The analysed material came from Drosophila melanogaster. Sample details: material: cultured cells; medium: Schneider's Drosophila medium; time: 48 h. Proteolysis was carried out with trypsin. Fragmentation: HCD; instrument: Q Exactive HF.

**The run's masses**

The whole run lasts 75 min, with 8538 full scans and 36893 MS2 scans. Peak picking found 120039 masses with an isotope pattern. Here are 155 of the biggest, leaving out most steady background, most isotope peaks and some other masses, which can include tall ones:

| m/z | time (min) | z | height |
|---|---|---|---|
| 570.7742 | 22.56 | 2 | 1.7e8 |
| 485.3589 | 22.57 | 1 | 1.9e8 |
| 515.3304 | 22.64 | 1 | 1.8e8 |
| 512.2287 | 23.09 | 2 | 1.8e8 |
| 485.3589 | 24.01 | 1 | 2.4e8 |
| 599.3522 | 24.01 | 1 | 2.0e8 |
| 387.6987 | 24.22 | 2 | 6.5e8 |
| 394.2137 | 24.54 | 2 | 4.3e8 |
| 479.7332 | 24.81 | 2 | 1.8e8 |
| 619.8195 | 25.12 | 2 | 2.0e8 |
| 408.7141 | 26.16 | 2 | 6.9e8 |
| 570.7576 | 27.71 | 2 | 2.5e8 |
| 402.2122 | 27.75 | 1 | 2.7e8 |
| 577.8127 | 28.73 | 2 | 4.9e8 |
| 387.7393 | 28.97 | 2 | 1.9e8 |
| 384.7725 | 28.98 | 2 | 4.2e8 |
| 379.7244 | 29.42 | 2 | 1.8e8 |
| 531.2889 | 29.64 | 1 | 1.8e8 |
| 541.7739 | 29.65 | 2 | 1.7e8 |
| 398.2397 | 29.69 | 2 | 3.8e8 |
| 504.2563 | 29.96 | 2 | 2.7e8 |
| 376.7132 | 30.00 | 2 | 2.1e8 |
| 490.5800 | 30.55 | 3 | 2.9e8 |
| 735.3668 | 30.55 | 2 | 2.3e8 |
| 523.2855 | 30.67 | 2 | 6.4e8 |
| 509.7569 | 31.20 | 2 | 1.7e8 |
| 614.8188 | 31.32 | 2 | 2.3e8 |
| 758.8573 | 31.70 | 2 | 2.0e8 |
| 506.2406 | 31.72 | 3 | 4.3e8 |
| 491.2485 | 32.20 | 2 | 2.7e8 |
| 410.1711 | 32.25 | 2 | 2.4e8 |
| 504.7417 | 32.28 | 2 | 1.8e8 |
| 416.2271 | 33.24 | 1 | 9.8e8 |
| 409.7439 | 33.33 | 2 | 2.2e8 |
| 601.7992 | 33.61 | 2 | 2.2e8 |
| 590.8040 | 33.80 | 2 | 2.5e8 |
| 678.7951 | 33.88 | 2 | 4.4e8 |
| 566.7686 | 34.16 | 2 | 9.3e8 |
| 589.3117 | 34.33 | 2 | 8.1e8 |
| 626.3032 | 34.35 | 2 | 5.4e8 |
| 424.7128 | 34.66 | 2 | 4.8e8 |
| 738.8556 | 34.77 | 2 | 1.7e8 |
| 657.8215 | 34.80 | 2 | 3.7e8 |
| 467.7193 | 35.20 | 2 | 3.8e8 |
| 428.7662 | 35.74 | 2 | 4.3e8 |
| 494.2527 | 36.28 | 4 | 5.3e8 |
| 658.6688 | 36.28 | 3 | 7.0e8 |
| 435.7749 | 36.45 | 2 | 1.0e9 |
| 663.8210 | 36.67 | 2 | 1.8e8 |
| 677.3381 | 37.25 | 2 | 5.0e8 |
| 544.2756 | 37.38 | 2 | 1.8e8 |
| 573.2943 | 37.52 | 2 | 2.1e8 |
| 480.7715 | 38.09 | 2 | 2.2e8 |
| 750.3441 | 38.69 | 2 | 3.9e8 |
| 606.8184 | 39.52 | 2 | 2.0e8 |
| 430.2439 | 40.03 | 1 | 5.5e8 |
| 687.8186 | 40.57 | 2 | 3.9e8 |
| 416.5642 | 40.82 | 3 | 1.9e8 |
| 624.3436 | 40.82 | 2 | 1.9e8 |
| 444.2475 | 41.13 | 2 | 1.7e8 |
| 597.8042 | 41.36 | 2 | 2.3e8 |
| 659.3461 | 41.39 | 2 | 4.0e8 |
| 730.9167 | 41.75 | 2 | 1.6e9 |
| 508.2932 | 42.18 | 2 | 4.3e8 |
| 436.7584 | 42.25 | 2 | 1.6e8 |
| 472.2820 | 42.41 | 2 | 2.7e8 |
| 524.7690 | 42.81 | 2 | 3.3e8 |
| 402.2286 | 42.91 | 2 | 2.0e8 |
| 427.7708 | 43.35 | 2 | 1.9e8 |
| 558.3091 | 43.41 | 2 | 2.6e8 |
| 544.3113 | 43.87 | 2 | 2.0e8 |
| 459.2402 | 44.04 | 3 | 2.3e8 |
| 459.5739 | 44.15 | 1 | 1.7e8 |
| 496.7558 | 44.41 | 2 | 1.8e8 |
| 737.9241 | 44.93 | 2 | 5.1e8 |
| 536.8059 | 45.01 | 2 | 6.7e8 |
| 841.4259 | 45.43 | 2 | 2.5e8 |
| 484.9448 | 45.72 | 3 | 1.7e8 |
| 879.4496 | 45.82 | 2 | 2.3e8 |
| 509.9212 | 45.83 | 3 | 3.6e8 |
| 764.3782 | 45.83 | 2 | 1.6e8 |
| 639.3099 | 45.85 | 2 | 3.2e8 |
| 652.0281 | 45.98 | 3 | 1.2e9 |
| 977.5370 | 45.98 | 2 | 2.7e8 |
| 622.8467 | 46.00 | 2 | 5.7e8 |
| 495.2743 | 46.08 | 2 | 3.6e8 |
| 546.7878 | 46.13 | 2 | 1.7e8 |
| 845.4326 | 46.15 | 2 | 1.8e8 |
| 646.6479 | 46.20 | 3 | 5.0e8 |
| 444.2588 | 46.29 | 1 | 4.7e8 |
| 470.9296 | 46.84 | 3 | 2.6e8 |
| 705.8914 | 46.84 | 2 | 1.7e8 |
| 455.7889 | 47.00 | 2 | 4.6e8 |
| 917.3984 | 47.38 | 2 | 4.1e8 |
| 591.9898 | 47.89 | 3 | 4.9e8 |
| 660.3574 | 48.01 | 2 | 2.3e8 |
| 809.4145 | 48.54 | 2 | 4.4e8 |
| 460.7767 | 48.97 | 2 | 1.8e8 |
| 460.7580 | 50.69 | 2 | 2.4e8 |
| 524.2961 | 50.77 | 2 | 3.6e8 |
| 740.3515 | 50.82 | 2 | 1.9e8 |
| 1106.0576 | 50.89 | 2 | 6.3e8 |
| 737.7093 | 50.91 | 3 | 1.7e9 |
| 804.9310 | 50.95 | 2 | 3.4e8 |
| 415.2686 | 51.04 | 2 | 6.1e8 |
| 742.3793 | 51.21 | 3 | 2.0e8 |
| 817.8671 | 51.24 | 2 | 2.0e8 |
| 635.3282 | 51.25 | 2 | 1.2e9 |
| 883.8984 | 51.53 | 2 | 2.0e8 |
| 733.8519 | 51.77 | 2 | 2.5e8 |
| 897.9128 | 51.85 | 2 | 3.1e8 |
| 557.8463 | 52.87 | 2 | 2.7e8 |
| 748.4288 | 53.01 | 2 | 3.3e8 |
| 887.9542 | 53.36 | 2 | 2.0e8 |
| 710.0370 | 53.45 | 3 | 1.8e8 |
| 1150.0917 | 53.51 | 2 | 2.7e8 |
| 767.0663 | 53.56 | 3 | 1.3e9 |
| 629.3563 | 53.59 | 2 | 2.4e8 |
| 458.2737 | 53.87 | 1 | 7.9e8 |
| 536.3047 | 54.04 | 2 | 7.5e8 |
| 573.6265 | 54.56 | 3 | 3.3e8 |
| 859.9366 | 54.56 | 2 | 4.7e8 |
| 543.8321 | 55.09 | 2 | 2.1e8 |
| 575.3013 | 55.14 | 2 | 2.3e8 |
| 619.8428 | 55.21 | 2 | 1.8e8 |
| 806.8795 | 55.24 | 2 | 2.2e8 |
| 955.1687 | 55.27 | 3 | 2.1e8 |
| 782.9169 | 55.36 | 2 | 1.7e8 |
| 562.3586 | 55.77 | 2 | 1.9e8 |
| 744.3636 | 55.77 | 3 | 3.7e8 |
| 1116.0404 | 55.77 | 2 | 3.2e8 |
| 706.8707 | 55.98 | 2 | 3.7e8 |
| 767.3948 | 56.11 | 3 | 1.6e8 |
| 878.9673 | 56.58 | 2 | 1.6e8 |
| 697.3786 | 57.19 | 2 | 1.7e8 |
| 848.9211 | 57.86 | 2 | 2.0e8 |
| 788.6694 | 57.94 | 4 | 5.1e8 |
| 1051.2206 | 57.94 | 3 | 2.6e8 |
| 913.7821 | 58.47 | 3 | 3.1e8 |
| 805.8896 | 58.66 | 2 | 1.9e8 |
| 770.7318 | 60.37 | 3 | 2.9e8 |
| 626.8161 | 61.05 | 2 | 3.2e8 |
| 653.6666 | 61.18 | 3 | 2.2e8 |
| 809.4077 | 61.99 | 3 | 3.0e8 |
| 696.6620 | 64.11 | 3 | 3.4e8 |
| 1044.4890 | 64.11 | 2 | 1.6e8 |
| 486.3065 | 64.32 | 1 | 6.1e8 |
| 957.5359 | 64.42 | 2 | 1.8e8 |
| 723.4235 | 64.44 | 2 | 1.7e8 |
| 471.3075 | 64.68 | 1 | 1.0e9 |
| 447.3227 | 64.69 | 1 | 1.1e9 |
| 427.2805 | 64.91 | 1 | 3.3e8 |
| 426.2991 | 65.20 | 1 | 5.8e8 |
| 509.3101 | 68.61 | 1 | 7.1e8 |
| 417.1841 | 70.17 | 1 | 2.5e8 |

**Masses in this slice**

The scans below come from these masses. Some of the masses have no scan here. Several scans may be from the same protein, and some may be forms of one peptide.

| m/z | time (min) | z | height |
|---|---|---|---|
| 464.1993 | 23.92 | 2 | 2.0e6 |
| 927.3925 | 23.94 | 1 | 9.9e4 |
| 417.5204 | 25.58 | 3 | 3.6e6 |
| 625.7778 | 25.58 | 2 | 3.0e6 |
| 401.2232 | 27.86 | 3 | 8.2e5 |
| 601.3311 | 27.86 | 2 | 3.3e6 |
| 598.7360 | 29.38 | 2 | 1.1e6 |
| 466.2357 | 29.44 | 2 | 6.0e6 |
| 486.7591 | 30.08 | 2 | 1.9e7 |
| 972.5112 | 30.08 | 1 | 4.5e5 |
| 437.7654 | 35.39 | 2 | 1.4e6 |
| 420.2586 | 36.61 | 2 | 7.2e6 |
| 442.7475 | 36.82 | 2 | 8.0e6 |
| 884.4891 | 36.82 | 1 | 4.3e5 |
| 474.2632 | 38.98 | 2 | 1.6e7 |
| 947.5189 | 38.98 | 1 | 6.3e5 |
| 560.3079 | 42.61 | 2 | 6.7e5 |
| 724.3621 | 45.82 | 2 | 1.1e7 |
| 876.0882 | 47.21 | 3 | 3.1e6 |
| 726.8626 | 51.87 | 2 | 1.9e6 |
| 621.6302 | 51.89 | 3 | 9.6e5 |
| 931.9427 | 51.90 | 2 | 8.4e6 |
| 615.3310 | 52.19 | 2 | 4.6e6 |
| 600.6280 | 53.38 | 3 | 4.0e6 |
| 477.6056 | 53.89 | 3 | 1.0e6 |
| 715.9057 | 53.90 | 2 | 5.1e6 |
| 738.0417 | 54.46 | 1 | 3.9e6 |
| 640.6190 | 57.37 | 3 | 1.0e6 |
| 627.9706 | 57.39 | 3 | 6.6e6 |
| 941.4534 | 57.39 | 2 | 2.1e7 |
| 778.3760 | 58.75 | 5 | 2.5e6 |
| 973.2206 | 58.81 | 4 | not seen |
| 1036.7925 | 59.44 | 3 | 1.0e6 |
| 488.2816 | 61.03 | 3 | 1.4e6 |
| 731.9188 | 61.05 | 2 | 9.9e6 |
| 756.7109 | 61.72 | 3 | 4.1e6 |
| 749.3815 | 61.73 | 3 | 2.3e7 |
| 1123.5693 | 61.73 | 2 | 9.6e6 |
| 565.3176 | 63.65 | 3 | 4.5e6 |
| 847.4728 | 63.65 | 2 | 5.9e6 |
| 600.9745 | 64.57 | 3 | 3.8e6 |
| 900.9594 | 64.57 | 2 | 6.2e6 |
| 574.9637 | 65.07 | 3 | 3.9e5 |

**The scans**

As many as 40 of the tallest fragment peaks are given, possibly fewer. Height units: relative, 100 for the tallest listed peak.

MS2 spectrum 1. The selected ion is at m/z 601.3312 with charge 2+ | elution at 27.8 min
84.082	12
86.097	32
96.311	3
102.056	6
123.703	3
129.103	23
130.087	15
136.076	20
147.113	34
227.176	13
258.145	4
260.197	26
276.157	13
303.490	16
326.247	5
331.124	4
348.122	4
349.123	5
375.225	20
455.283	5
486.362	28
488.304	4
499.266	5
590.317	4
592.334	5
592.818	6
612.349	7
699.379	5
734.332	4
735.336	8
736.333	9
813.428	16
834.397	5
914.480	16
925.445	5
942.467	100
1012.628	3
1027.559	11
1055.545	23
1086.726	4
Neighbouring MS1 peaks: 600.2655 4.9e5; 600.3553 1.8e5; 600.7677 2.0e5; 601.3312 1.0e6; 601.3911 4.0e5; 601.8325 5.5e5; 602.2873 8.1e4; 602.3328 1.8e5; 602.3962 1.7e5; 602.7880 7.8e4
Best hit: RVNEISGGEIK, 99%
Annotation: 147.113 y1 +K, 260.197 y2 +I, 590.317 y6, 499.266 b4, 612.349 b5 +I, 699.379 b6 +S, 813.428 b8 +GG, 942.467 b9 +E, 1055.545 b10 +I, 129.103 y1-H2O, 130.087 y1-NH3, 1027.559 y10-H2O, 925.445 b9-NH3, 592.334 p-H2O^2+, 592.818 p-NH3^2+, 258.145 internal-ISG, 331.124 internal-SGGE, 84.082 immonium K-NH3, 86.097 immonium L/I, 102.056 immonium E

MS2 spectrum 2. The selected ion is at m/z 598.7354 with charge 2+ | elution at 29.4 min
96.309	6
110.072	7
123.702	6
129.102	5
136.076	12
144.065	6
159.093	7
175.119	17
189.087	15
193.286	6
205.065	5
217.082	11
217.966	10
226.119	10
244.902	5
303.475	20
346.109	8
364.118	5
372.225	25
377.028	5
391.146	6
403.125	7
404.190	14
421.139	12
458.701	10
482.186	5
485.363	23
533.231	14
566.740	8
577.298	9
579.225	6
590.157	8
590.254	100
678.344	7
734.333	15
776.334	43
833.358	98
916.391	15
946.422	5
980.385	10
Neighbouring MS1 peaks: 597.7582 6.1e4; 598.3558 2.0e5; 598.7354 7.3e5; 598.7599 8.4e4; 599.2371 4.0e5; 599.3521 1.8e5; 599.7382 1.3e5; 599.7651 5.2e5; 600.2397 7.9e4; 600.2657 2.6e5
Best hit: DTM[+15.9949]GWGENDR, 99%
Annotation: 175.119 y1 +R, 404.190 y3 +ND, 533.231 y4 +E, 590.254 y5 +G, 776.334 y6 +W, 833.358 y7 +G, 980.385 y8 +M[+15.9949], 217.082 b2 +DT, 364.118 b3 +M[+15.9949], 421.139 b4 +G, 916.391 y8-CH4SO, 482.186 y8-NH3^2+, 346.109 b3-H2O, 403.125 b4-H2O, 189.087 a2, 566.740 p-CH4SO^2+, 205.065 internal-M[+15.9949]G, 391.146 internal-M[+15.9949]GW, 159.093 immonium W

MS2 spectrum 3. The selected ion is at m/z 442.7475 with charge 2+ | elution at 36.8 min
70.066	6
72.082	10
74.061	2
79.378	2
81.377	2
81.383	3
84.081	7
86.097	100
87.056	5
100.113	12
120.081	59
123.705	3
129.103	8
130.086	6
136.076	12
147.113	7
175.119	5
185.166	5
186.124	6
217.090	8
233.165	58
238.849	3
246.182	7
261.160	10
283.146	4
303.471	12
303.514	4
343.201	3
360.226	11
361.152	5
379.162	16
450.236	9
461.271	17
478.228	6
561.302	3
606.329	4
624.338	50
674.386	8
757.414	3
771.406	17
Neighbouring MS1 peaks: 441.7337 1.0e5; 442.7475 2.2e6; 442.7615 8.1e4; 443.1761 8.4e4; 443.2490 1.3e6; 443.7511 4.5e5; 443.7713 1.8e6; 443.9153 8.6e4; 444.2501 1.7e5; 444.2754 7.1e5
Best hit: LFYTNVK, 99%
Annotation: 147.113 y1 +K, 246.182 y2 +V, 360.226 y3 +N, 461.271 y4 +T, 624.338 y5 +Y, 771.406 y6 +F, 261.160 b2 +LF, 129.103 y1-H2O, 130.086 y1-NH3, 343.201 y3-NH3, 606.329 y5-H2O, 233.165 a2, 361.152 internal-YTN-H2O, 379.162 internal-YTN, 478.228 internal-YTNV, 72.082 immonium V, 74.061 immonium T, 84.081 immonium K-NH3, 86.097 immonium L/I, 87.056 immonium N, 120.081 immonium F, 136.076 immonium Y

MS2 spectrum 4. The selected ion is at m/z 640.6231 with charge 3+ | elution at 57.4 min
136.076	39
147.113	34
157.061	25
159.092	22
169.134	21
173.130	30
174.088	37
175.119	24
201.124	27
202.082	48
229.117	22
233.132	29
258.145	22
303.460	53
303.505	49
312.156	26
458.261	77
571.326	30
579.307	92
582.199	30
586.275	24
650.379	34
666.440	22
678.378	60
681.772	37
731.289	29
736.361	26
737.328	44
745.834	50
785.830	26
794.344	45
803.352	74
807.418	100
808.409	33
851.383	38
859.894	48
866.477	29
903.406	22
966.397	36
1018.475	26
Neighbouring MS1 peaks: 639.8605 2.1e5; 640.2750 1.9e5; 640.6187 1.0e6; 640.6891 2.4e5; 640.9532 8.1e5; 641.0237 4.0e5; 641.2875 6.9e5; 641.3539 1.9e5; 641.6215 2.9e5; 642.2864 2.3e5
Best hit: NSIDGFDNFDNIALAQK and a potassium ion in place of a proton (+37.956 Da), position not fixed by the fragments, 40%
Annotation: 147.113 y1 +K, 586.275 y10^2+, 745.834 y13^2+ +GFD, 803.352 y14^2+ +D, 859.894 y15^2+ +I, 903.406 y16^2+ +S, 202.082 b2 +NS, 258.145 y2-NH3, 737.328 y13-NH3^2+, 794.344 y14-H2O^2+, 851.383 y15-NH3^2+, 174.088 a2

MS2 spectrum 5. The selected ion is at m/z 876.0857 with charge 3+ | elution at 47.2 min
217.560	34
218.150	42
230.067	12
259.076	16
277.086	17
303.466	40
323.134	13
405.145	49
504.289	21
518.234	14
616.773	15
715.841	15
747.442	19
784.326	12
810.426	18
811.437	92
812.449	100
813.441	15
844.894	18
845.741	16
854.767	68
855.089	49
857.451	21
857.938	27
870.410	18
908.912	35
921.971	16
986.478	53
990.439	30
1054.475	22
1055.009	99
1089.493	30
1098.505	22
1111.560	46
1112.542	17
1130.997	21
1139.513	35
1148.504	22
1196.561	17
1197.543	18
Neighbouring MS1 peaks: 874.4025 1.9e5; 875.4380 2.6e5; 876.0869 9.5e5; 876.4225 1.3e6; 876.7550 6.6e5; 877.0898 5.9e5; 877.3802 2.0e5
Best hit: M[+15.9949]EQLHEEYRVVEQEYQSTIAK, 99%
Annotation: 218.150 y2 +AK, 810.426 y7, 1196.561 y10 +EQE, 857.451 y14^2+, 921.971 y15^2+ +E, 986.478 y16^2+ +E, 1055.009 y17^2+ +H, 1111.560 y18^2+ +L, 277.086 b2 +M[+15.9949]E, 405.145 b3 +Q, 518.234 b4 +L, 784.326 b6 +HE, 616.773 b9^2+ +EYR, 715.841 b11^2+ +VV, 908.912 b14^2+ +EQE, 990.439 b15^2+ +Y, 1054.475 b16^2+ +Q, 1148.504 b18^2+ +ST, 259.076 b2-H2O, 1089.493 b17-NH3^2+, 1139.513 b18-H2O^2+, 870.410 p-NH3^3+

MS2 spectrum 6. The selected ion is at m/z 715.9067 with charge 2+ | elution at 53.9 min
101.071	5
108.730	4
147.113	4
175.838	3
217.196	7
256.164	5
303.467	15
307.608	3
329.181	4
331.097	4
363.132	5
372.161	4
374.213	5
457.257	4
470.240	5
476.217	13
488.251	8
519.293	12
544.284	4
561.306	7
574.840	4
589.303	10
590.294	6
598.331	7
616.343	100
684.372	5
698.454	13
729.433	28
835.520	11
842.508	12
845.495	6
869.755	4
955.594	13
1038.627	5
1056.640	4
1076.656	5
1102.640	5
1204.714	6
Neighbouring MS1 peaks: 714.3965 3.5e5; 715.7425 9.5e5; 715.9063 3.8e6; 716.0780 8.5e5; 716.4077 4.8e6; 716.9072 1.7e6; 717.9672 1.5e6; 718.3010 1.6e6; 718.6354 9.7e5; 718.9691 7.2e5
Best hit: ISQM[+15.9949]LILPPFQK, 99%
Annotation: 147.113 y1 +K, 519.293 y4 +PFQ, 616.343 y5 +P, 729.433 y6 +L, 842.508 y7 +I, 955.594 y8 +L, 1102.640 y9 +M[+15.9949], 329.181 b3 +ISQ, 476.217 b4 +M[+15.9949], 589.303 b5 +L, 684.372 b6-H2O, 561.306 a5, 363.132 internal-SQM[+15.9949], 374.213 internal-M[+15.9949]LI, 470.240 internal-PPFQ, 101.071 immonium Q

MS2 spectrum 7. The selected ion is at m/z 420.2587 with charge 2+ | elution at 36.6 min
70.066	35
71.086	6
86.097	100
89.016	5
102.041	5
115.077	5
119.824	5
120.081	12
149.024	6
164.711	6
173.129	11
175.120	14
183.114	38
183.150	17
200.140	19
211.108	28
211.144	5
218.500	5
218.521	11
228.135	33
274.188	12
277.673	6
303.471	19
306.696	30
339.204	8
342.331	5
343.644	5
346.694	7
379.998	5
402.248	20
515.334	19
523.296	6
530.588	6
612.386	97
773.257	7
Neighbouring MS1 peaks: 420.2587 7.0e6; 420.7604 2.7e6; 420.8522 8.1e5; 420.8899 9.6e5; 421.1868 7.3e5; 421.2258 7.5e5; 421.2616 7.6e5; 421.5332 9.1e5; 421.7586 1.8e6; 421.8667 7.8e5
Best hit: LNPLQVR, 99%
Annotation: 175.120 y1 +R, 274.188 y2 +V, 402.248 y3 +Q, 515.334 y4 +L, 612.386 y5 +P, 306.696 y5^2+, 228.135 b2 +LN, 211.108 b2-NH3, 200.140 a2, 183.150 internal-PL-CO, 211.144 internal-PL, 339.204 internal-PLQ, 70.066 immonium P, 86.097 immonium L/I

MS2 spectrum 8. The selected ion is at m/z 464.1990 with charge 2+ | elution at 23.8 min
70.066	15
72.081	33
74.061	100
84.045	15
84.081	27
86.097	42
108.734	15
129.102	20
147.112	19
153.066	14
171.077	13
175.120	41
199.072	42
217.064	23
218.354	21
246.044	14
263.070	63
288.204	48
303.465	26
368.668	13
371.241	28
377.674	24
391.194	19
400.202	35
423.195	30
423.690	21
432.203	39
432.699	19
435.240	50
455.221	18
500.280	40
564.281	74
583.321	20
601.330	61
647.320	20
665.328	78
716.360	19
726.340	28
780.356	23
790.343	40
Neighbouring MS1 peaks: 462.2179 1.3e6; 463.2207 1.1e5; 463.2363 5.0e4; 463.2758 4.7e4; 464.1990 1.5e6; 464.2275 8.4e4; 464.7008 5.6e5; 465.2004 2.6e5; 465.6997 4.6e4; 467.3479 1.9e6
Best hit: M[+15.9949]DTEM[+15.9949]LR, 99%
Annotation: 175.120 y1 +R, 288.204 y2 +L, 435.240 y3 +M[+15.9949], 564.281 y4 +E, 665.328 y5 +T, 780.356 y6 +D, 263.070 b2 +M[+15.9949]D, 371.241 y3-CH4SO, 601.330 y5-CH4SO, 647.320 y5-H2O, 716.360 y6-CH4SO, 199.072 b2-CH4SO, 432.203 p-CH4SO^2+, 74.061 immonium T, 84.045 immonium E-H2O, 86.097 immonium L/I

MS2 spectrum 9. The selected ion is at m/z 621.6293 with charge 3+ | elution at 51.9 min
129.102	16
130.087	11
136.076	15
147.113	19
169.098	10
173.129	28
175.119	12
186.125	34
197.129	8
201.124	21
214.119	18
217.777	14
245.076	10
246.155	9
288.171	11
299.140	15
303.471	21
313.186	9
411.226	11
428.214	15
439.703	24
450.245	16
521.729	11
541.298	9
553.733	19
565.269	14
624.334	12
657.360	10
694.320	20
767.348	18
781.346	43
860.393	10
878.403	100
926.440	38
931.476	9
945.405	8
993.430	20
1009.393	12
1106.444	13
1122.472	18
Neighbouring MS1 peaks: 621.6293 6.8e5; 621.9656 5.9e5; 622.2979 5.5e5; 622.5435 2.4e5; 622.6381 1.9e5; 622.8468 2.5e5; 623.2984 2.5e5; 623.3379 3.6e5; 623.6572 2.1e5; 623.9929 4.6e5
Best hit: NVVDITVEDPSEDFQR, 99%
Annotation: 175.119 y1 +R, 450.245 y3 +FQ, 565.269 y4 +D, 694.320 y5 +E, 781.346 y6 +S, 878.403 y7 +P, 439.703 y7^2+, 993.430 y8 +D, 1122.472 y9 +E, 214.119 b2 +NV, 313.186 b3 +V, 428.214 b4 +D, 541.298 b5 +I, 860.393 y7-H2O, 767.348 y13-NH3^2+, 624.334 b6-H2O, 186.125 a2, 173.129 internal-TV-CO, 201.124 internal-TV, 245.076 internal-ED

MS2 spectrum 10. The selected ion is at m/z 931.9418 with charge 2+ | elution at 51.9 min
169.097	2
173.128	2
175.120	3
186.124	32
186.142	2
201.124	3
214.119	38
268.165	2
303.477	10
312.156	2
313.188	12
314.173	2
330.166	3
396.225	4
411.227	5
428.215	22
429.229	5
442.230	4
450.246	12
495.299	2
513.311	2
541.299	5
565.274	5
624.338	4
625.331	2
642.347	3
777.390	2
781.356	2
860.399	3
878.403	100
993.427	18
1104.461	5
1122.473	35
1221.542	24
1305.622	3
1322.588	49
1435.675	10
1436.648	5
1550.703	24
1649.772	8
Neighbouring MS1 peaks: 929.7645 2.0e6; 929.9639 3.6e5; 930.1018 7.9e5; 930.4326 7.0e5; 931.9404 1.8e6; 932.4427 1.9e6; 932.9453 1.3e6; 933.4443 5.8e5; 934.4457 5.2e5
The same neutral mass as scan 9, at another charge and at about the same time. Recurring here: that scan's b5, y1, y3, y4, y6, y7, y8 and y9.
Best hit: NVVDITVEDPSEDFQR, 99%
Annotation: 175.120 y1 +R, 450.246 y3 +FQ, 565.274 y4 +D, 781.356 y6 +SE, 878.403 y7 +P, 993.427 y8 +D, 1122.473 y9 +E, 1221.542 y10 +V, 1322.588 y11 +T, 1435.675 y12 +I, 1550.703 y13 +D, 1649.772 y14 +V, 214.119 b2 +NV, 313.188 b3 +V, 428.215 b4 +D, 541.299 b5 +I, 642.347 b6 +T, 860.399 y7-H2O, 1104.461 y9-H2O, 624.338 b6-H2O, 186.124 a2, 173.128 internal-TV-CO, 201.124 internal-TV, 312.156 internal-DIT-H2O, 314.173 internal-VVD, 330.166 internal-DIT

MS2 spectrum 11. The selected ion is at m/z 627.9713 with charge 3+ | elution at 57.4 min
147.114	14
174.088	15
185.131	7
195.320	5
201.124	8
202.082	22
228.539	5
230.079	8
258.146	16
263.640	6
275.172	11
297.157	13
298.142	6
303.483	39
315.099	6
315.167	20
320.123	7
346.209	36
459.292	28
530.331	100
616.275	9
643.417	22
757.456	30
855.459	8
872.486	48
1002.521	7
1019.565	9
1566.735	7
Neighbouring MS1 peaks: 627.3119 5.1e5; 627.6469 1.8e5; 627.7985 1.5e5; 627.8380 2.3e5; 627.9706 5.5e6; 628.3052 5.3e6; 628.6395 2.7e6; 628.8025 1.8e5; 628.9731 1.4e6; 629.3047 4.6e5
Best hit: NSIDGFDNFDNIALAQK, 99%
Annotation: 147.114 y1 +K, 275.172 y2 +Q, 346.209 y3 +A, 459.292 y4 +L, 530.331 y5 +A, 643.417 y6 +I, 757.456 y7 +N, 872.486 y8 +D, 1019.565 y9 +F, 202.082 b2 +NS, 315.167 b3 +I, 258.146 y2-NH3, 855.459 y8-NH3, 1002.521 y9-NH3, 297.157 b3-H2O, 298.142 b3-NH3, 616.275 b6-H2O, 174.088 a2, 185.131 internal-IA, 201.124 internal-SI, 230.079 internal-DN, 320.123 internal-DGF

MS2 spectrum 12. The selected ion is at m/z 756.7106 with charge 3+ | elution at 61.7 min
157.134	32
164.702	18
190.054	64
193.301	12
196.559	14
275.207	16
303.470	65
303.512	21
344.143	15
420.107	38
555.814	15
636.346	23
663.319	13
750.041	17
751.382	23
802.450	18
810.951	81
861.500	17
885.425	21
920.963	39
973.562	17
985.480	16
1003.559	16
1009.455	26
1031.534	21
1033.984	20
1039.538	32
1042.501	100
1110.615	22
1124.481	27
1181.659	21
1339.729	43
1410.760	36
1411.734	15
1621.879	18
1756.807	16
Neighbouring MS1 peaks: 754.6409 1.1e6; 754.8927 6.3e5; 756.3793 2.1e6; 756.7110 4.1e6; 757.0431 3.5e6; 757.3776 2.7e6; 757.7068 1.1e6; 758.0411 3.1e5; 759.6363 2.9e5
Best hit: none found

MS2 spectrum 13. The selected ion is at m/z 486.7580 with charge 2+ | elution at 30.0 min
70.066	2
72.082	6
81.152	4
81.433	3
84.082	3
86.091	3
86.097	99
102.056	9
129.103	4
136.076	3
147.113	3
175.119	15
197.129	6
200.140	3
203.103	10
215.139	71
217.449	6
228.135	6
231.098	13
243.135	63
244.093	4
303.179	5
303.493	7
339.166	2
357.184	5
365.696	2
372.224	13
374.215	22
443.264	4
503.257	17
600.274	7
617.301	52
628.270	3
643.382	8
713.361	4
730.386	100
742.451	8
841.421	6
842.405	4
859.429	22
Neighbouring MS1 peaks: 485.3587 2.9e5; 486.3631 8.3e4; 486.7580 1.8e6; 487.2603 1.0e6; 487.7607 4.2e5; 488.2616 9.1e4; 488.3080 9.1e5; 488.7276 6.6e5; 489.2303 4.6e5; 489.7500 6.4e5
Best hit: LELNEAQR, 99%
Annotation: 175.119 y1 +R, 303.179 y2 +Q, 374.215 y3 +A, 503.257 y4 +E, 617.301 y5 +N, 730.386 y6 +L, 365.696 y6^2+, 859.429 y7 +E, 243.135 b2 +LE, 357.184 y3-NH3, 600.274 y5-NH3, 713.361 y6-NH3, 841.421 y7-H2O, 842.405 y7-NH3, 215.139 a2, 200.140 internal-LN-CO, 228.135 internal-LN, 244.093 internal-NE, 86.097 immonium L/I, 102.056 immonium E

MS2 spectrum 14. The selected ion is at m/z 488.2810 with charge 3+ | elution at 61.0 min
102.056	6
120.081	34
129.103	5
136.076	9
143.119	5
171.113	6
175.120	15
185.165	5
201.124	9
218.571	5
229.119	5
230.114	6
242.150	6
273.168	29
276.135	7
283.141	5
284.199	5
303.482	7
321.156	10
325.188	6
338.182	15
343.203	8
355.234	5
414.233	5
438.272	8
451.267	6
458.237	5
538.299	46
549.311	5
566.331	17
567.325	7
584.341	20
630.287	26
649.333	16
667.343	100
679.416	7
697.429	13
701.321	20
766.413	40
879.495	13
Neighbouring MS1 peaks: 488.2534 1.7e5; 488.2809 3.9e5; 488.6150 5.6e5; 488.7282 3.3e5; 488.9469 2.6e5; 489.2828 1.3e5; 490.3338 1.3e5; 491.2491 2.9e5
Best hit: LGLATQLVESIYR, 99%
Annotation: 175.120 y1 +R, 338.182 y2 +Y, 451.267 y3 +I, 538.299 y4 +S, 667.343 y5 +E, 766.413 y6 +V, 879.495 y7 +L, 171.113 b2 +LG, 284.199 b3 +L, 355.234 b4 +A, 584.341 b6 +TQ, 697.429 b7 +L, 321.156 y2-NH3, 649.333 y5-H2O, 438.272 b5-H2O, 566.331 b6-H2O, 679.416 b7-H2O, 143.119 a2, 201.124 internal-SI, 229.119 internal-VE, 230.114 internal-TQ, 242.150 internal-QL, 414.233 internal-LATQ, 102.056 immonium E, 136.076 immonium Y

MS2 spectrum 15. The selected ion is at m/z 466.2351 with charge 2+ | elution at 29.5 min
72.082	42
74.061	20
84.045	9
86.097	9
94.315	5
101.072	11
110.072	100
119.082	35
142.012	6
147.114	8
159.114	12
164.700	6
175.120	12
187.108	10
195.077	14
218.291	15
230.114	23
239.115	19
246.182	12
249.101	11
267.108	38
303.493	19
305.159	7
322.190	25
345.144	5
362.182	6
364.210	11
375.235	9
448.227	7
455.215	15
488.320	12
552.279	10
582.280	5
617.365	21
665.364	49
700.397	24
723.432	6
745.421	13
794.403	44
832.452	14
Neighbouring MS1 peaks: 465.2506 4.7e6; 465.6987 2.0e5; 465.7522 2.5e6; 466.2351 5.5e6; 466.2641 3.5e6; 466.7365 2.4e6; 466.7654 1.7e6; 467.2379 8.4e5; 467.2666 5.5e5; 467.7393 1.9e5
Best hit: HELTEFR, 99%
Annotation: 175.120 y1 +R, 322.190 y2 +F, 552.279 y4 +TE, 665.364 y5 +L, 794.403 y6 +E, 267.108 b2 +HE, 305.159 y2-NH3, 249.101 b2-H2O, 362.182 b3-H2O, 239.115 a2, 74.061 immonium T, 84.045 immonium E-H2O, 86.097 immonium L/I, 110.072 immonium H

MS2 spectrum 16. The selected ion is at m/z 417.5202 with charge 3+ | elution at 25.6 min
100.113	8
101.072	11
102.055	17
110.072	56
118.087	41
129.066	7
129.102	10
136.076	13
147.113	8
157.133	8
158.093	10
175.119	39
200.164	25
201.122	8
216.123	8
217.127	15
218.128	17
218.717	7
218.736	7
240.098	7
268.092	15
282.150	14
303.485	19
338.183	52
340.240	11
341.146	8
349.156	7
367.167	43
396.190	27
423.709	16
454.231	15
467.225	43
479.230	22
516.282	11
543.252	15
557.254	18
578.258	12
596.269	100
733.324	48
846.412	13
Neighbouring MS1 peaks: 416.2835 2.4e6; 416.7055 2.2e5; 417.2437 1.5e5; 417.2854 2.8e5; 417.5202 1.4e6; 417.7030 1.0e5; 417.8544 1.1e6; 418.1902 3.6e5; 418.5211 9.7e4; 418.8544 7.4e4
Best hit: M[+15.9949]EQLHEEYR, 99%
Annotation: 175.119 y1 +R, 338.183 y2 +Y, 467.225 y3 +E, 596.269 y4 +E, 733.324 y5 +H, 367.167 y5^2+, 846.412 y6 +L, 423.709 y6^2+, 158.093 y1-NH3, 578.258 y4-H2O, 479.230 y7-NH3^2+, 543.252 y8-H2O^2+, 341.146 b3-CH4SO, 454.231 b4-CH4SO, 396.190 p-CH4SO^3+, 101.072 immonium Q, 102.055 immonium E, 110.072 immonium H, 136.076 immonium Y

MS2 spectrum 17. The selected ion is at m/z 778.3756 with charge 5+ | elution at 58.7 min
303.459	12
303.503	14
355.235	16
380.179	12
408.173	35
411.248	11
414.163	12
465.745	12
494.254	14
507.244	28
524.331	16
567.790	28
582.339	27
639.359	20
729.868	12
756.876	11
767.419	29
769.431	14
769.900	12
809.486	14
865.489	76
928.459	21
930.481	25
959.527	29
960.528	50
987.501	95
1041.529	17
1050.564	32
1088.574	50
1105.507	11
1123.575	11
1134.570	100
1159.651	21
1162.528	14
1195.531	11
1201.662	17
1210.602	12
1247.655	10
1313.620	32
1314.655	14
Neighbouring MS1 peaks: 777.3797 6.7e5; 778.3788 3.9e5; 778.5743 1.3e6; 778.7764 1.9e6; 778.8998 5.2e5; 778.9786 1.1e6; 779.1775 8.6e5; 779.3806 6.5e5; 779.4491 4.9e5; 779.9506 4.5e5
Best hit: ADINNDALTFHPAM[+15.9949]AHQIFGETETIFGYQDLHVR, 60%
Annotation: 411.248 y3 +HVR, 524.331 y4 +L, 639.359 y5 +D, 767.419 y6 +Q, 930.481 y7 +Y, 465.745 y7^2+, 987.501 y8 +G, 494.254 y8^2+, 1134.570 y9 +F, 567.790 y9^2+, 1247.655 y10 +I, 1195.531 b11-NH3

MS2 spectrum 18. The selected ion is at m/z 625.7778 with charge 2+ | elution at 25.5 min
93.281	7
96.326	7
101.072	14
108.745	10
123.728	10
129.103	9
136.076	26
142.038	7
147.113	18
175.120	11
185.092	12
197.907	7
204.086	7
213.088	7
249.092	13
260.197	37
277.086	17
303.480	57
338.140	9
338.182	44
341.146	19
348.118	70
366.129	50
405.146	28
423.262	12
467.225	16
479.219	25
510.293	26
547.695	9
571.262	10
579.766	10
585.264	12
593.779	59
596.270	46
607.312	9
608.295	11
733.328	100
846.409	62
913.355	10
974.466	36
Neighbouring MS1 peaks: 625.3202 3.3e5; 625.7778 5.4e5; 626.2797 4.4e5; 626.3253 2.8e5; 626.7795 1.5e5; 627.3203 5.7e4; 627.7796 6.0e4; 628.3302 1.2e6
Same neutral mass as scan 16, at another charge and at about the same time. Shared peaks include scan 16's y1, y2, y3, y4, y5 and y6.
Best hit: M[+15.9949]EQLHEEYR, 99%
Annotation: 175.120 y1 +R, 338.182 y2 +Y, 467.225 y3 +E, 596.270 y4 +E, 733.328 y5 +H, 846.409 y6 +L, 974.466 y7 +Q, 277.086 b2 +M[+15.9949]E, 405.146 b3 +Q, 913.355 b7, 479.219 y7-NH3^2+, 213.088 b2-CH4SO, 341.146 b3-CH4SO, 249.092 a2, 593.779 p-CH4SO^2+, 101.072 immonium Q, 136.076 immonium Y

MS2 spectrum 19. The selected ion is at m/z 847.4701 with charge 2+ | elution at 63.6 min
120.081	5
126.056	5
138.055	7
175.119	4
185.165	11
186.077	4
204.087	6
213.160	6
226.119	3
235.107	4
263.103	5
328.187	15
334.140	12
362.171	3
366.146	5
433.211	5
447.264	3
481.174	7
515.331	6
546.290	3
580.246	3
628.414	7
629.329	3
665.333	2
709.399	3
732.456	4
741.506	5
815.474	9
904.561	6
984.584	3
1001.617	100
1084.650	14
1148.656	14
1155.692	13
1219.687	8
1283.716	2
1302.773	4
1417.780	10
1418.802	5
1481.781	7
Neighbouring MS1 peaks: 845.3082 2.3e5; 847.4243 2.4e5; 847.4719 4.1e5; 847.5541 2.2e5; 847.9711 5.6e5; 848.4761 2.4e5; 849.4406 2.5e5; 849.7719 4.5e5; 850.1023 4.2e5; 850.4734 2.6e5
Best hit: IVDFAM[+15.9949]PYLIQVLR, 99%
Annotation: 175.119 y1 +R, 515.331 y4 +QVL, 628.414 y5 +I, 741.506 y6 +L, 904.561 y7 +Y, 1001.617 y8 +P, 1148.656 y9 +M[+15.9949], 1219.687 y10 +A, 1481.781 y12 +DF, 213.160 b2 +IV, 328.187 b3 +D, 546.290 b5 +FA, 984.584 y8-NH3, 1084.650 y9-CH4SO, 1155.692 y10-CH4SO, 1417.780 y12-CH4SO, 629.329 b6-CH4SO, 185.165 a2, 815.474 p-CH4SO^2+, 235.107 internal-DF-CO, 263.103 internal-DF, 334.140 internal-DFA, 362.171 internal-VDF, 366.146 internal-FAM[+15.9949], 433.211 internal-VDFA, 481.174 internal-DFAM[+15.9949], 120.081 immonium F

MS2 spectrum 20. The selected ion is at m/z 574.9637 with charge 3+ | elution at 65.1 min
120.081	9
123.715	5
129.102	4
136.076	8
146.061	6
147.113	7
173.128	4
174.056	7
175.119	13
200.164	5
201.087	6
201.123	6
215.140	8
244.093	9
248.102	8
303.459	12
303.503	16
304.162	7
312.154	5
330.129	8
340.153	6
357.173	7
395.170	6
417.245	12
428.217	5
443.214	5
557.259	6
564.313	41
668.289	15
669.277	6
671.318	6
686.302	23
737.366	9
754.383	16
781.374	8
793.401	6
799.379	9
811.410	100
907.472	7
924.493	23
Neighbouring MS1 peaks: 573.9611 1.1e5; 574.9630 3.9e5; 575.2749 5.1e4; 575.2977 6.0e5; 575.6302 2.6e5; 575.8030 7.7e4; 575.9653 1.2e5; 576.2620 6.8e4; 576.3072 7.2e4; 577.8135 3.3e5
Best hit: QDIAEELLGW[+3.9949]FLER, 90%
Annotation: 175.119 y1 +R, 304.162 y2 +E, 417.245 y3 +L, 564.313 y4 +F, 754.383 y5 +W[+3.9949], 811.410 y6 +G, 924.493 y7 +L, 244.093 b2 +QD, 357.173 b3 +I, 428.217 b4 +A, 557.259 b5 +E, 686.302 b6 +E, 799.379 b7 +L, 737.366 y5-NH3, 793.401 y6-H2O, 907.472 y7-NH3, 340.153 b3-NH3, 668.289 b6-H2O, 669.277 b6-NH3, 781.374 b7-H2O, 201.087 internal-AE, 248.102 internal-GW[+3.9949], 330.129 internal-AEE, 395.170 internal-GW[+3.9949]F, 443.214 internal-IAEE, 120.081 immonium F

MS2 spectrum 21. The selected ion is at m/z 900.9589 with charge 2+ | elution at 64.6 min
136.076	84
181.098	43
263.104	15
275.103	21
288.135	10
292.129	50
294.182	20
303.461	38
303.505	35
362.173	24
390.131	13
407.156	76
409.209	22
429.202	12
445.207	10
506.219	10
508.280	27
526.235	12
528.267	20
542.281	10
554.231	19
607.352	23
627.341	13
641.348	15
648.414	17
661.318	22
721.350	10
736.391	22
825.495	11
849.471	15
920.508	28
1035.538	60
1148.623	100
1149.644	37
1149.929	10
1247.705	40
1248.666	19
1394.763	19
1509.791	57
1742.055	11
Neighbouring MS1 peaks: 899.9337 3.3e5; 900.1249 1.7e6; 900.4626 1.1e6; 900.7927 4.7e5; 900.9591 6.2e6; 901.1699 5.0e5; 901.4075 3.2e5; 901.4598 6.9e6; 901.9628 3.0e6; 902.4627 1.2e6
Best hit: YQDFVIDALEVVDFK, 99%
Annotation: 294.182 y2 +FK, 409.209 y3 +D, 508.280 y4 +V, 607.352 y5 +V, 736.391 y6 +E, 849.471 y7 +L, 920.508 y8 +A, 1035.538 y9 +D, 1148.623 y10 +I, 1247.705 y11 +V, 1394.763 y12 +F, 1509.791 y13 +D, 292.129 b2 +YQ, 407.156 b3 +D, 554.231 b4 +F, 275.103 b2-NH3, 390.131 b3-NH3, 263.104 internal-DF, 362.173 internal-DFV, 429.202 internal-DALE, 136.076 immonium Y

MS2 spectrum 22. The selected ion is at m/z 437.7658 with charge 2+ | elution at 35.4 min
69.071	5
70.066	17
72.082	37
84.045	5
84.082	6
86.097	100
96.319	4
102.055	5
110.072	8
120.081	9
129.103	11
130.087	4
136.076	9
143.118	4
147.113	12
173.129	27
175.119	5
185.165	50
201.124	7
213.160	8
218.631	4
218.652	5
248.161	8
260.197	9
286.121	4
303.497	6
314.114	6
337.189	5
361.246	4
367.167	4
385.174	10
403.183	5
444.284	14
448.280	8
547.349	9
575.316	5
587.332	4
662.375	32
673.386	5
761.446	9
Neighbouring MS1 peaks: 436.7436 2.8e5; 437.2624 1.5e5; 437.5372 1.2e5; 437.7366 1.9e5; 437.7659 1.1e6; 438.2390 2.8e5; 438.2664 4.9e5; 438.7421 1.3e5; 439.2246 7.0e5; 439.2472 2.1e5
Best hit: IVDVSTIK, 99%
Annotation: 147.113 y1 +K, 260.197 y2 +I, 361.246 y3 +T, 448.280 y4 +S, 547.349 y5 +V, 662.375 y6 +D, 761.446 y7 +V, 213.160 b2 +IV, 129.103 y1-H2O, 130.087 y1-NH3, 185.165 a2, 403.183 internal-DVST, 72.082 immonium V, 84.082 immonium K-NH3, 86.097 immonium L/I

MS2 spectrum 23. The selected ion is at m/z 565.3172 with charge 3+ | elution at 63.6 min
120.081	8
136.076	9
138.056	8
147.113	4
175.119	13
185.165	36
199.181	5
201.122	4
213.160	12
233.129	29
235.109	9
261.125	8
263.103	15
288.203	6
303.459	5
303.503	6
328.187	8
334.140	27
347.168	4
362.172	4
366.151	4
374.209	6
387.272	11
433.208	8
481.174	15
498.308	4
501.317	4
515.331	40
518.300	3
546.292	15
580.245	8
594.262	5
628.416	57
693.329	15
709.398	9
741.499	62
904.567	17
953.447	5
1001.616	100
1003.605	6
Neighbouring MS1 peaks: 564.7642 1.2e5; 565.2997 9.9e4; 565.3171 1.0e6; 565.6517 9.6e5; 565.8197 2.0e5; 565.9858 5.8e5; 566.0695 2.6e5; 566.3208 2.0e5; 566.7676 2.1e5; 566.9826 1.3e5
Same neutral mass as scan 19, at another charge and at about the same time. Shared peaks include that scan's b3, b5, y1, y4, y5, y6, y7 and y8.
Best hit: IVDFAM[+15.9949]PYLIQVLR, 99%
Annotation: 175.119 y1 +R, 288.203 y2 +L, 387.272 y3 +V, 515.331 y4 +Q, 628.416 y5 +I, 741.499 y6 +L, 904.567 y7 +Y, 1001.616 y8 +P, 501.317 y8^2+, 213.160 b2 +IV, 328.187 b3 +D, 546.292 b5 +FA, 693.329 b6 +M[+15.9949], 953.447 b8 +PY, 498.308 y4-NH3, 185.165 a2, 518.300 a5, 233.129 internal-PY-CO, 235.109 internal-DF-CO, 261.125 internal-PY, 263.103 internal-DF, 334.140 internal-DFA, 362.172 internal-VDF, 366.151 internal-FAM[+15.9949], 374.209 internal-PYL, 433.208 internal-VDFA, 481.174 internal-DFAM[+15.9949], 120.081 immonium F, 136.076 immonium Y

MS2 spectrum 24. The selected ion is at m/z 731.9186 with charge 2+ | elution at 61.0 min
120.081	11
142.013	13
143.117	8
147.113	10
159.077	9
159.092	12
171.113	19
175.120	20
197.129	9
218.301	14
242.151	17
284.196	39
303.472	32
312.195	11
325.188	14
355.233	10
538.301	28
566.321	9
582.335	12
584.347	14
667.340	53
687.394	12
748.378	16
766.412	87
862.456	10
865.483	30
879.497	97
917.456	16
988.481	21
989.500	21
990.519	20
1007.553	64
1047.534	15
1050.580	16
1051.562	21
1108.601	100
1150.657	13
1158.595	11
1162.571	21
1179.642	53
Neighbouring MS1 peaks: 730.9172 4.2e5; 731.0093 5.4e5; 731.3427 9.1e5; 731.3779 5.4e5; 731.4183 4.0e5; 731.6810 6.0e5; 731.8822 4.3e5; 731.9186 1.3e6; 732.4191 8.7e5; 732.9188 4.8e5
The same neutral mass as scan 14, in a different charge state and at about the same time. Shared peaks include scan 14's b3, b4, b6, y1, y4, y5, y6 and y7.
Best hit: LGLATQLVESIYR, 99%
Annotation: 175.120 y1 +R, 538.301 y4 +SIY, 667.340 y5 +E, 766.412 y6 +V, 879.497 y7 +L, 1007.553 y8 +Q, 1108.601 y9 +T, 1179.642 y10 +A, 171.113 b2 +LG, 284.196 b3 +L, 355.233 b4 +A, 584.347 b6 +TQ, 990.519 y8-NH3, 143.117 a2, 242.151 internal-QL
Probably mixed in: DAVQNASEAM[+15.9949]GLADDWLNVR [z=3] - 687.394 y5, 917.456 y7, 988.481 y8, 1158.595 y10

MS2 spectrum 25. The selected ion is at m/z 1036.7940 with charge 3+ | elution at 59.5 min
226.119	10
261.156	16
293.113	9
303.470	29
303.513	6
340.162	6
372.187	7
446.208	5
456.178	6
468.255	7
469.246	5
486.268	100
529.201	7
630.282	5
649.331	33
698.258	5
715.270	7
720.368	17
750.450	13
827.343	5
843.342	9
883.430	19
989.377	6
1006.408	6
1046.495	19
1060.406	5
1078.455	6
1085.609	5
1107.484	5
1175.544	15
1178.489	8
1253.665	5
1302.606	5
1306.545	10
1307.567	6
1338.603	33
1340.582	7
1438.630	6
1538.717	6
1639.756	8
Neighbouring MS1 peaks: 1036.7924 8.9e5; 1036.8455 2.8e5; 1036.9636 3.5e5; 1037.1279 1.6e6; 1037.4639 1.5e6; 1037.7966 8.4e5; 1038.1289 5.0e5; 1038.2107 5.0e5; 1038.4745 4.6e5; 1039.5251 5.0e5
Best hit: NNDGQWQYATAGYTTVYEYYAYPQNK, 99%
Annotation: 261.156 y2 +NK, 486.268 y4 +PQ, 649.331 y5 +Y, 720.368 y6 +A, 883.430 y7 +Y, 1046.495 y8 +Y, 1175.544 y9 +E, 1338.603 y10 +Y, 1538.717 y12 +TV, 1639.756 y13 +T, 529.201 b5, 843.342 b7 +WQ, 1006.408 b8 +Y, 1178.489 b10 +AT, 1306.545 b12 +AG, 372.187 y3-NH3, 468.255 y4-H2O, 698.258 b6-NH3, 989.377 b8-NH3, 1060.406 b9-NH3, 226.119 internal-PQ, 293.113 internal-YE, 340.162 internal-PQN, 456.178 internal-YEY

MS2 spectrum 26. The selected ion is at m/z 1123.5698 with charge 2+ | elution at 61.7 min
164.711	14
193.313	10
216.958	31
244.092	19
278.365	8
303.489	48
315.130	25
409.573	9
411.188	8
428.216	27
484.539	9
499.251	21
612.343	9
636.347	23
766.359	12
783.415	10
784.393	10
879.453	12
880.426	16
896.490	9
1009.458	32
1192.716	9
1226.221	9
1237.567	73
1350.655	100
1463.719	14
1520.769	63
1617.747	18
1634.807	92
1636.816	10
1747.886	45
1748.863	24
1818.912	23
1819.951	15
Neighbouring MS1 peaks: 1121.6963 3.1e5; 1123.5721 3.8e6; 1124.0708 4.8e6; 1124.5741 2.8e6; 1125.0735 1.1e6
Best hit: AINEALNGLLIDEEDYQGLR, 99%
Annotation: 636.347 y5, 880.426 y7 +ED, 1009.458 y8 +E, 1237.567 y10 +ID, 1350.655 y11 +L, 1463.719 y12 +L, 1520.769 y13 +G, 1634.807 y14 +N, 1747.886 y15 +L, 1818.912 y16 +A, 428.216 b4, 499.251 b5 +A, 612.343 b6 +L, 783.415 b8 +NG, 896.490 b9 +L, 1617.747 y14-NH3, 411.188 b4-NH3, 766.359 b8-NH3, 879.453 b9-NH3, 244.092 internal-NE, 315.130 internal-NEA

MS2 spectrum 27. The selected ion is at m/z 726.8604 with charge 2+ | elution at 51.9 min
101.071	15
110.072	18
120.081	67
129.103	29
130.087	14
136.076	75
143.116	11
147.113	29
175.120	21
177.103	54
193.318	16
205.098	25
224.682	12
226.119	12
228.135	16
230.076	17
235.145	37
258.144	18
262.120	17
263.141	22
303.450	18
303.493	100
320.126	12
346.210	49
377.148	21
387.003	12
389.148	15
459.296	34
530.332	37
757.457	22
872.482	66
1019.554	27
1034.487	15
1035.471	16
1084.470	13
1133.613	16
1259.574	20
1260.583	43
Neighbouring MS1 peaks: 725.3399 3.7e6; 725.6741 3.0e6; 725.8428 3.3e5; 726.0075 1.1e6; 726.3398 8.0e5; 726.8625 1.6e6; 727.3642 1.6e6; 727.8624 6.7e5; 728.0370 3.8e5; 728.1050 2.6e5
Relative to scan 11, the neutral mass is about 429.19 Da lighter. Recurring here: scan 11's y1, y3, y4, y5, y7, y8 and y9.
Best hit: GFDNFDNIALAQK, 99%
Annotation: 147.113 y1 +K, 346.210 y3 +AQ, 459.296 y4 +L, 530.332 y5 +A, 757.457 y7 +NI, 872.482 y8 +D, 1019.554 y9 +F, 1133.613 y10 +N, 205.098 b2 +GF, 320.126 b3 +D, 129.103 y1-H2O, 130.087 y1-NH3, 258.144 y2-NH3, 177.103 a2, 228.135 internal-NI, 230.076 internal-DN, 262.120 internal-NF, 377.148 internal-FDN, 101.071 immonium Q, 120.081 immonium F

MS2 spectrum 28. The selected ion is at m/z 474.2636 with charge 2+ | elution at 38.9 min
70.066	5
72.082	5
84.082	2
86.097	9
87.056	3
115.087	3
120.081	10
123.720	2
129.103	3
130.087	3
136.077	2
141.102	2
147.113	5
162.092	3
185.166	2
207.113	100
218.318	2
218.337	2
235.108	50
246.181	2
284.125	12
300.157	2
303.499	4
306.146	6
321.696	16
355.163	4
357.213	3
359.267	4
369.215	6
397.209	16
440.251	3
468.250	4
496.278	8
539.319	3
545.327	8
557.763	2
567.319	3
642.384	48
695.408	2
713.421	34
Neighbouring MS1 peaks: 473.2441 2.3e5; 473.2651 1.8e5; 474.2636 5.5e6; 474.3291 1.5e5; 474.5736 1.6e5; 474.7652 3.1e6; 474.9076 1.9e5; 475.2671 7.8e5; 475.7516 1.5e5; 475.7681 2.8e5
Best hit: SFAPGEIVK, 99%
Annotation: 147.113 y1 +K, 246.181 y2 +V, 359.267 y3 +I, 545.327 y5 +GE, 642.384 y6 +P, 321.696 y6^2+, 713.421 y7 +A, 357.213 y7^2+, 235.108 b2 +SF, 306.146 b3 +A, 129.103 y1-H2O, 130.087 y1-NH3, 695.408 y7-H2O, 207.113 a2, 284.125 internal-PGE, 300.157 internal-GEI, 355.163 internal-APGE, 397.209 internal-PGEI, 496.278 internal-PGEIV, 70.066 immonium P, 72.082 immonium V, 84.082 immonium K-NH3, 86.097 immonium L/I, 120.081 immonium F

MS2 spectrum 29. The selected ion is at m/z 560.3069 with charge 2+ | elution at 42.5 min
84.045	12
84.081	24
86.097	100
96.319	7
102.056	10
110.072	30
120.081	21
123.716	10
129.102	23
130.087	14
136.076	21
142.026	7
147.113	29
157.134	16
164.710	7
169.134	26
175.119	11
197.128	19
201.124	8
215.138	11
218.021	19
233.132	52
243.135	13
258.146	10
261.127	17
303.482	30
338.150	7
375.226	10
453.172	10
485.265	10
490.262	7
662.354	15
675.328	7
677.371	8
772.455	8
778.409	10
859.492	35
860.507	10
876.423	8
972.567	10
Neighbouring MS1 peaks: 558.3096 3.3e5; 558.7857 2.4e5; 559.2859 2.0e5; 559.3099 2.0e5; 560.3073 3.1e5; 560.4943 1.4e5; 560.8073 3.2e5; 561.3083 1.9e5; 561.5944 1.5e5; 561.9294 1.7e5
Best hit: M[+15.9949]LSGLNIVEK, 85%
Annotation: 147.113 y1 +K, 375.226 y3 +VE, 772.455 y7, 859.492 y8 +S, 972.567 y9 +L, 261.127 b2 +M[+15.9949]L, 129.102 y1-H2O, 130.087 y1-NH3, 258.146 y2-H2O, 197.128 b2-CH4SO, 233.132 a2, 201.124 internal-LS, 84.045 immonium E-H2O, 84.081 immonium K-NH3, 86.097 immonium L/I, 102.056 immonium E

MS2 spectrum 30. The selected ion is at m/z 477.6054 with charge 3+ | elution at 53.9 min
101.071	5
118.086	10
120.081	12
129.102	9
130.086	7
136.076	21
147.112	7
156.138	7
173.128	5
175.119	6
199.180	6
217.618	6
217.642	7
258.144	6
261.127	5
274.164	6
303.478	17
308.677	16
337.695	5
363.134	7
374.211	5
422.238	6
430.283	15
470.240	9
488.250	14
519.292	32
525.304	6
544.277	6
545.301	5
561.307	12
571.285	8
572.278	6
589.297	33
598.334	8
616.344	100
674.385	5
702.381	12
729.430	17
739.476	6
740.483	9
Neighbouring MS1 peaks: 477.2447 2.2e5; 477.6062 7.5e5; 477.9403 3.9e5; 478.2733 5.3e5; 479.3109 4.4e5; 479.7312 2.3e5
Same neutral mass as scan 6, at another charge and at about the same time. The peaks in common include that scan's b5, y1, y4, y5 and y6.
Best hit: ISQM[+15.9949]LILPPFQK, 99%
Annotation: 147.112 y1 +K, 422.238 y3 +FQ, 519.292 y4 +P, 616.344 y5 +P, 308.677 y5^2+, 729.430 y6 +L, 589.297 b5, 702.381 b6 +I, 129.102 y1-H2O, 130.086 y1-NH3, 258.144 y2-NH3, 525.304 b5-CH4SO, 571.285 b5-H2O, 572.278 b5-NH3, 173.128 a2, 561.307 a5, 674.385 a6, 261.127 internal-M[+15.9949]L, 363.134 internal-SQM[+15.9949], 374.211 internal-M[+15.9949]LI, 470.240 internal-PPFQ, 101.071 immonium Q, 120.081 immonium F

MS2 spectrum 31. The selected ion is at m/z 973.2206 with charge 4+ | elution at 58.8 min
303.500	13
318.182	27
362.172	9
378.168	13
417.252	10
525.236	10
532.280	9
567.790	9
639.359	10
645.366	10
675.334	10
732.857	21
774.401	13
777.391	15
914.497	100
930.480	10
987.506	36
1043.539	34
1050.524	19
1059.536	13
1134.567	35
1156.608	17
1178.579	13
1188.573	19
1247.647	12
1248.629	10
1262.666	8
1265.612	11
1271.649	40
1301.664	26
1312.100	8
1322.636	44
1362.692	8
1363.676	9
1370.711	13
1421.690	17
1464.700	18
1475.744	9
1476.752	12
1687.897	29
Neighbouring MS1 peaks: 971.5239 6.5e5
Best hit: ADINNDALTFHPAM[+15.9949]AHQIFGETETIFGYQDLHVR selected as M+2, 55%
Annotation: 639.359 y5, 930.480 y7 +YQ, 987.506 y8 +G, 1134.567 y9 +F, 567.790 y9^2+, 1247.647 y10 +I, 1312.100 b24-H2O^2+

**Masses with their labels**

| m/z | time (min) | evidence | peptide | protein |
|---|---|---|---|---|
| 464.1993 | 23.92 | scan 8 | M[+15.9949]DTEM[+15.9949]LR | Hat1 |
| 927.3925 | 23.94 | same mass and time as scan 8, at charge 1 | M[+15.9949]DTEM[+15.9949]LR | Hat1 |
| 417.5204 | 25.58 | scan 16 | M[+15.9949]EQLHEEYR | Hat1 |
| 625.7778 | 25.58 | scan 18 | M[+15.9949]EQLHEEYR | Hat1 |
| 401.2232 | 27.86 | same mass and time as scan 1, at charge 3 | RVNEISGGEIK | Hat1 |
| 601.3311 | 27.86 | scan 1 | RVNEISGGEIK | Hat1 |
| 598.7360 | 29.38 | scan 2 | DTM[+15.9949]GWGENDR | Pp1alpha-96A (or a close relative) |
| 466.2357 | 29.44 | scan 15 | HELTEFR | Chc |
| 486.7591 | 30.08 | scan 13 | LELNEAQR | Chc |
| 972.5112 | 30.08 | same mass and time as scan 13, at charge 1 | LELNEAQR | Chc |
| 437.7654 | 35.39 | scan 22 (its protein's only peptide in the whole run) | IVDVSTIK | CG10214 (rests on one peptide) |
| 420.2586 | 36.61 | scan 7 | LNPLQVR | Hat1 |
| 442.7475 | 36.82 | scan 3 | LFYTNVK | Hat1 |
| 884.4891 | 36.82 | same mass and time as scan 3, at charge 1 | LFYTNVK | Hat1 |
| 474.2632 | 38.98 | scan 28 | SFAPGEIVK | Hat1 |
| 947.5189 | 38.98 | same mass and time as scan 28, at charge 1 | SFAPGEIVK | Hat1 |
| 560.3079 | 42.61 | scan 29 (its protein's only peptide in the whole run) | M[+15.9949]LSGLNIVEK | Polr2M (rests on one peptide) |
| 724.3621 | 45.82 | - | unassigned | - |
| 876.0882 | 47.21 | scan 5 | M[+15.9949]EQLHEEYRVVEQEYQSTIAK | Hat1 |
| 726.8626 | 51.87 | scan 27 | GFDNFDNIALAQK | Chc |
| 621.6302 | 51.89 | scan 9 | NVVDITVEDPSEDFQR | Hat1 |
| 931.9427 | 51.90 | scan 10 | NVVDITVEDPSEDFQR | Hat1 |
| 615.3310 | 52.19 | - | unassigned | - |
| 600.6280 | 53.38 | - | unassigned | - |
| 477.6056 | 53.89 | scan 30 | ISQM[+15.9949]LILPPFQK | Hat1 |
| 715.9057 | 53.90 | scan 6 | ISQM[+15.9949]LILPPFQK | Hat1 |
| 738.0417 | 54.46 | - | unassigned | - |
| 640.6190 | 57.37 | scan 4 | NSIDGFDNFDNIALAQK with a potassium ion in place of a proton (+37.956 Da) (unlocalised) (only a guess) | Chc, if the peptide is right |
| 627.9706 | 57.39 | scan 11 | NSIDGFDNFDNIALAQK | Chc |
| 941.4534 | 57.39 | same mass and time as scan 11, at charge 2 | NSIDGFDNFDNIALAQK | Chc |
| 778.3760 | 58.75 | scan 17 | ADINNDALTFHPAM[+15.9949]AHQIFGETETIFGYQDLHVR (uncertain) | Hat1, if the peptide is right |
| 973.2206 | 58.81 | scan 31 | ADINNDALTFHPAM[+15.9949]AHQIFGETETIFGYQDLHVR selected as M+2 (uncertain) | Hat1, if the peptide is right |
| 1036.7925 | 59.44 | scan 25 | NNDGQWQYATAGYTTVYEYYAYPQNK | Hat1 |
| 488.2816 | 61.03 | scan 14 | LGLATQLVESIYR | Hat1 |
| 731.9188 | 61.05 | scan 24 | LGLATQLVESIYR | Hat1 |
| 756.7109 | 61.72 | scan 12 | unassigned | - |
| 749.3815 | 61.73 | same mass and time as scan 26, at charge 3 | AINEALNGLLIDEEDYQGLR | Chc |
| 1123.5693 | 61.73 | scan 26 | AINEALNGLLIDEEDYQGLR | Chc |
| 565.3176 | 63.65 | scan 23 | IVDFAM[+15.9949]PYLIQVLR | Chc |
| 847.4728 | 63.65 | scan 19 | IVDFAM[+15.9949]PYLIQVLR | Chc |
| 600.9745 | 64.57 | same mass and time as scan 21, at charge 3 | YQDFVIDALEVVDFK | Hat1 |
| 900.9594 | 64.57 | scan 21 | YQDFVIDALEVVDFK | Hat1 |
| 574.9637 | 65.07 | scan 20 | QDIAEELLGW[+3.9949]FLER | Chc |

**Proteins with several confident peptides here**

- Scans 1, 3, 5, 6, 7, 8, 9, 10, 14, 16, 18, 21, 24, 25, 28 and 30: 12 peptides of Histone acetyltransferase type B catalytic subunit (Hat1, Q0KIB3). These scans cover residues 7-21, 79-89, 196-221, 225-249, 256-271, 286-294, 310-316, 324-330, 365-371 and 381-401 of its 405 residues. Scans 17 and 31 may belong here too.
- Scans 11, 13, 15, 19, 20, 23, 26 and 27: 7 peptides of Clathrin heavy chain (Chc, P29742). These scans cover residues 1463-1499, 1503-1509, 1548-1561, 1592-1605 and 1614-1621 of its 1678 residues. Scan 4 may belong here too.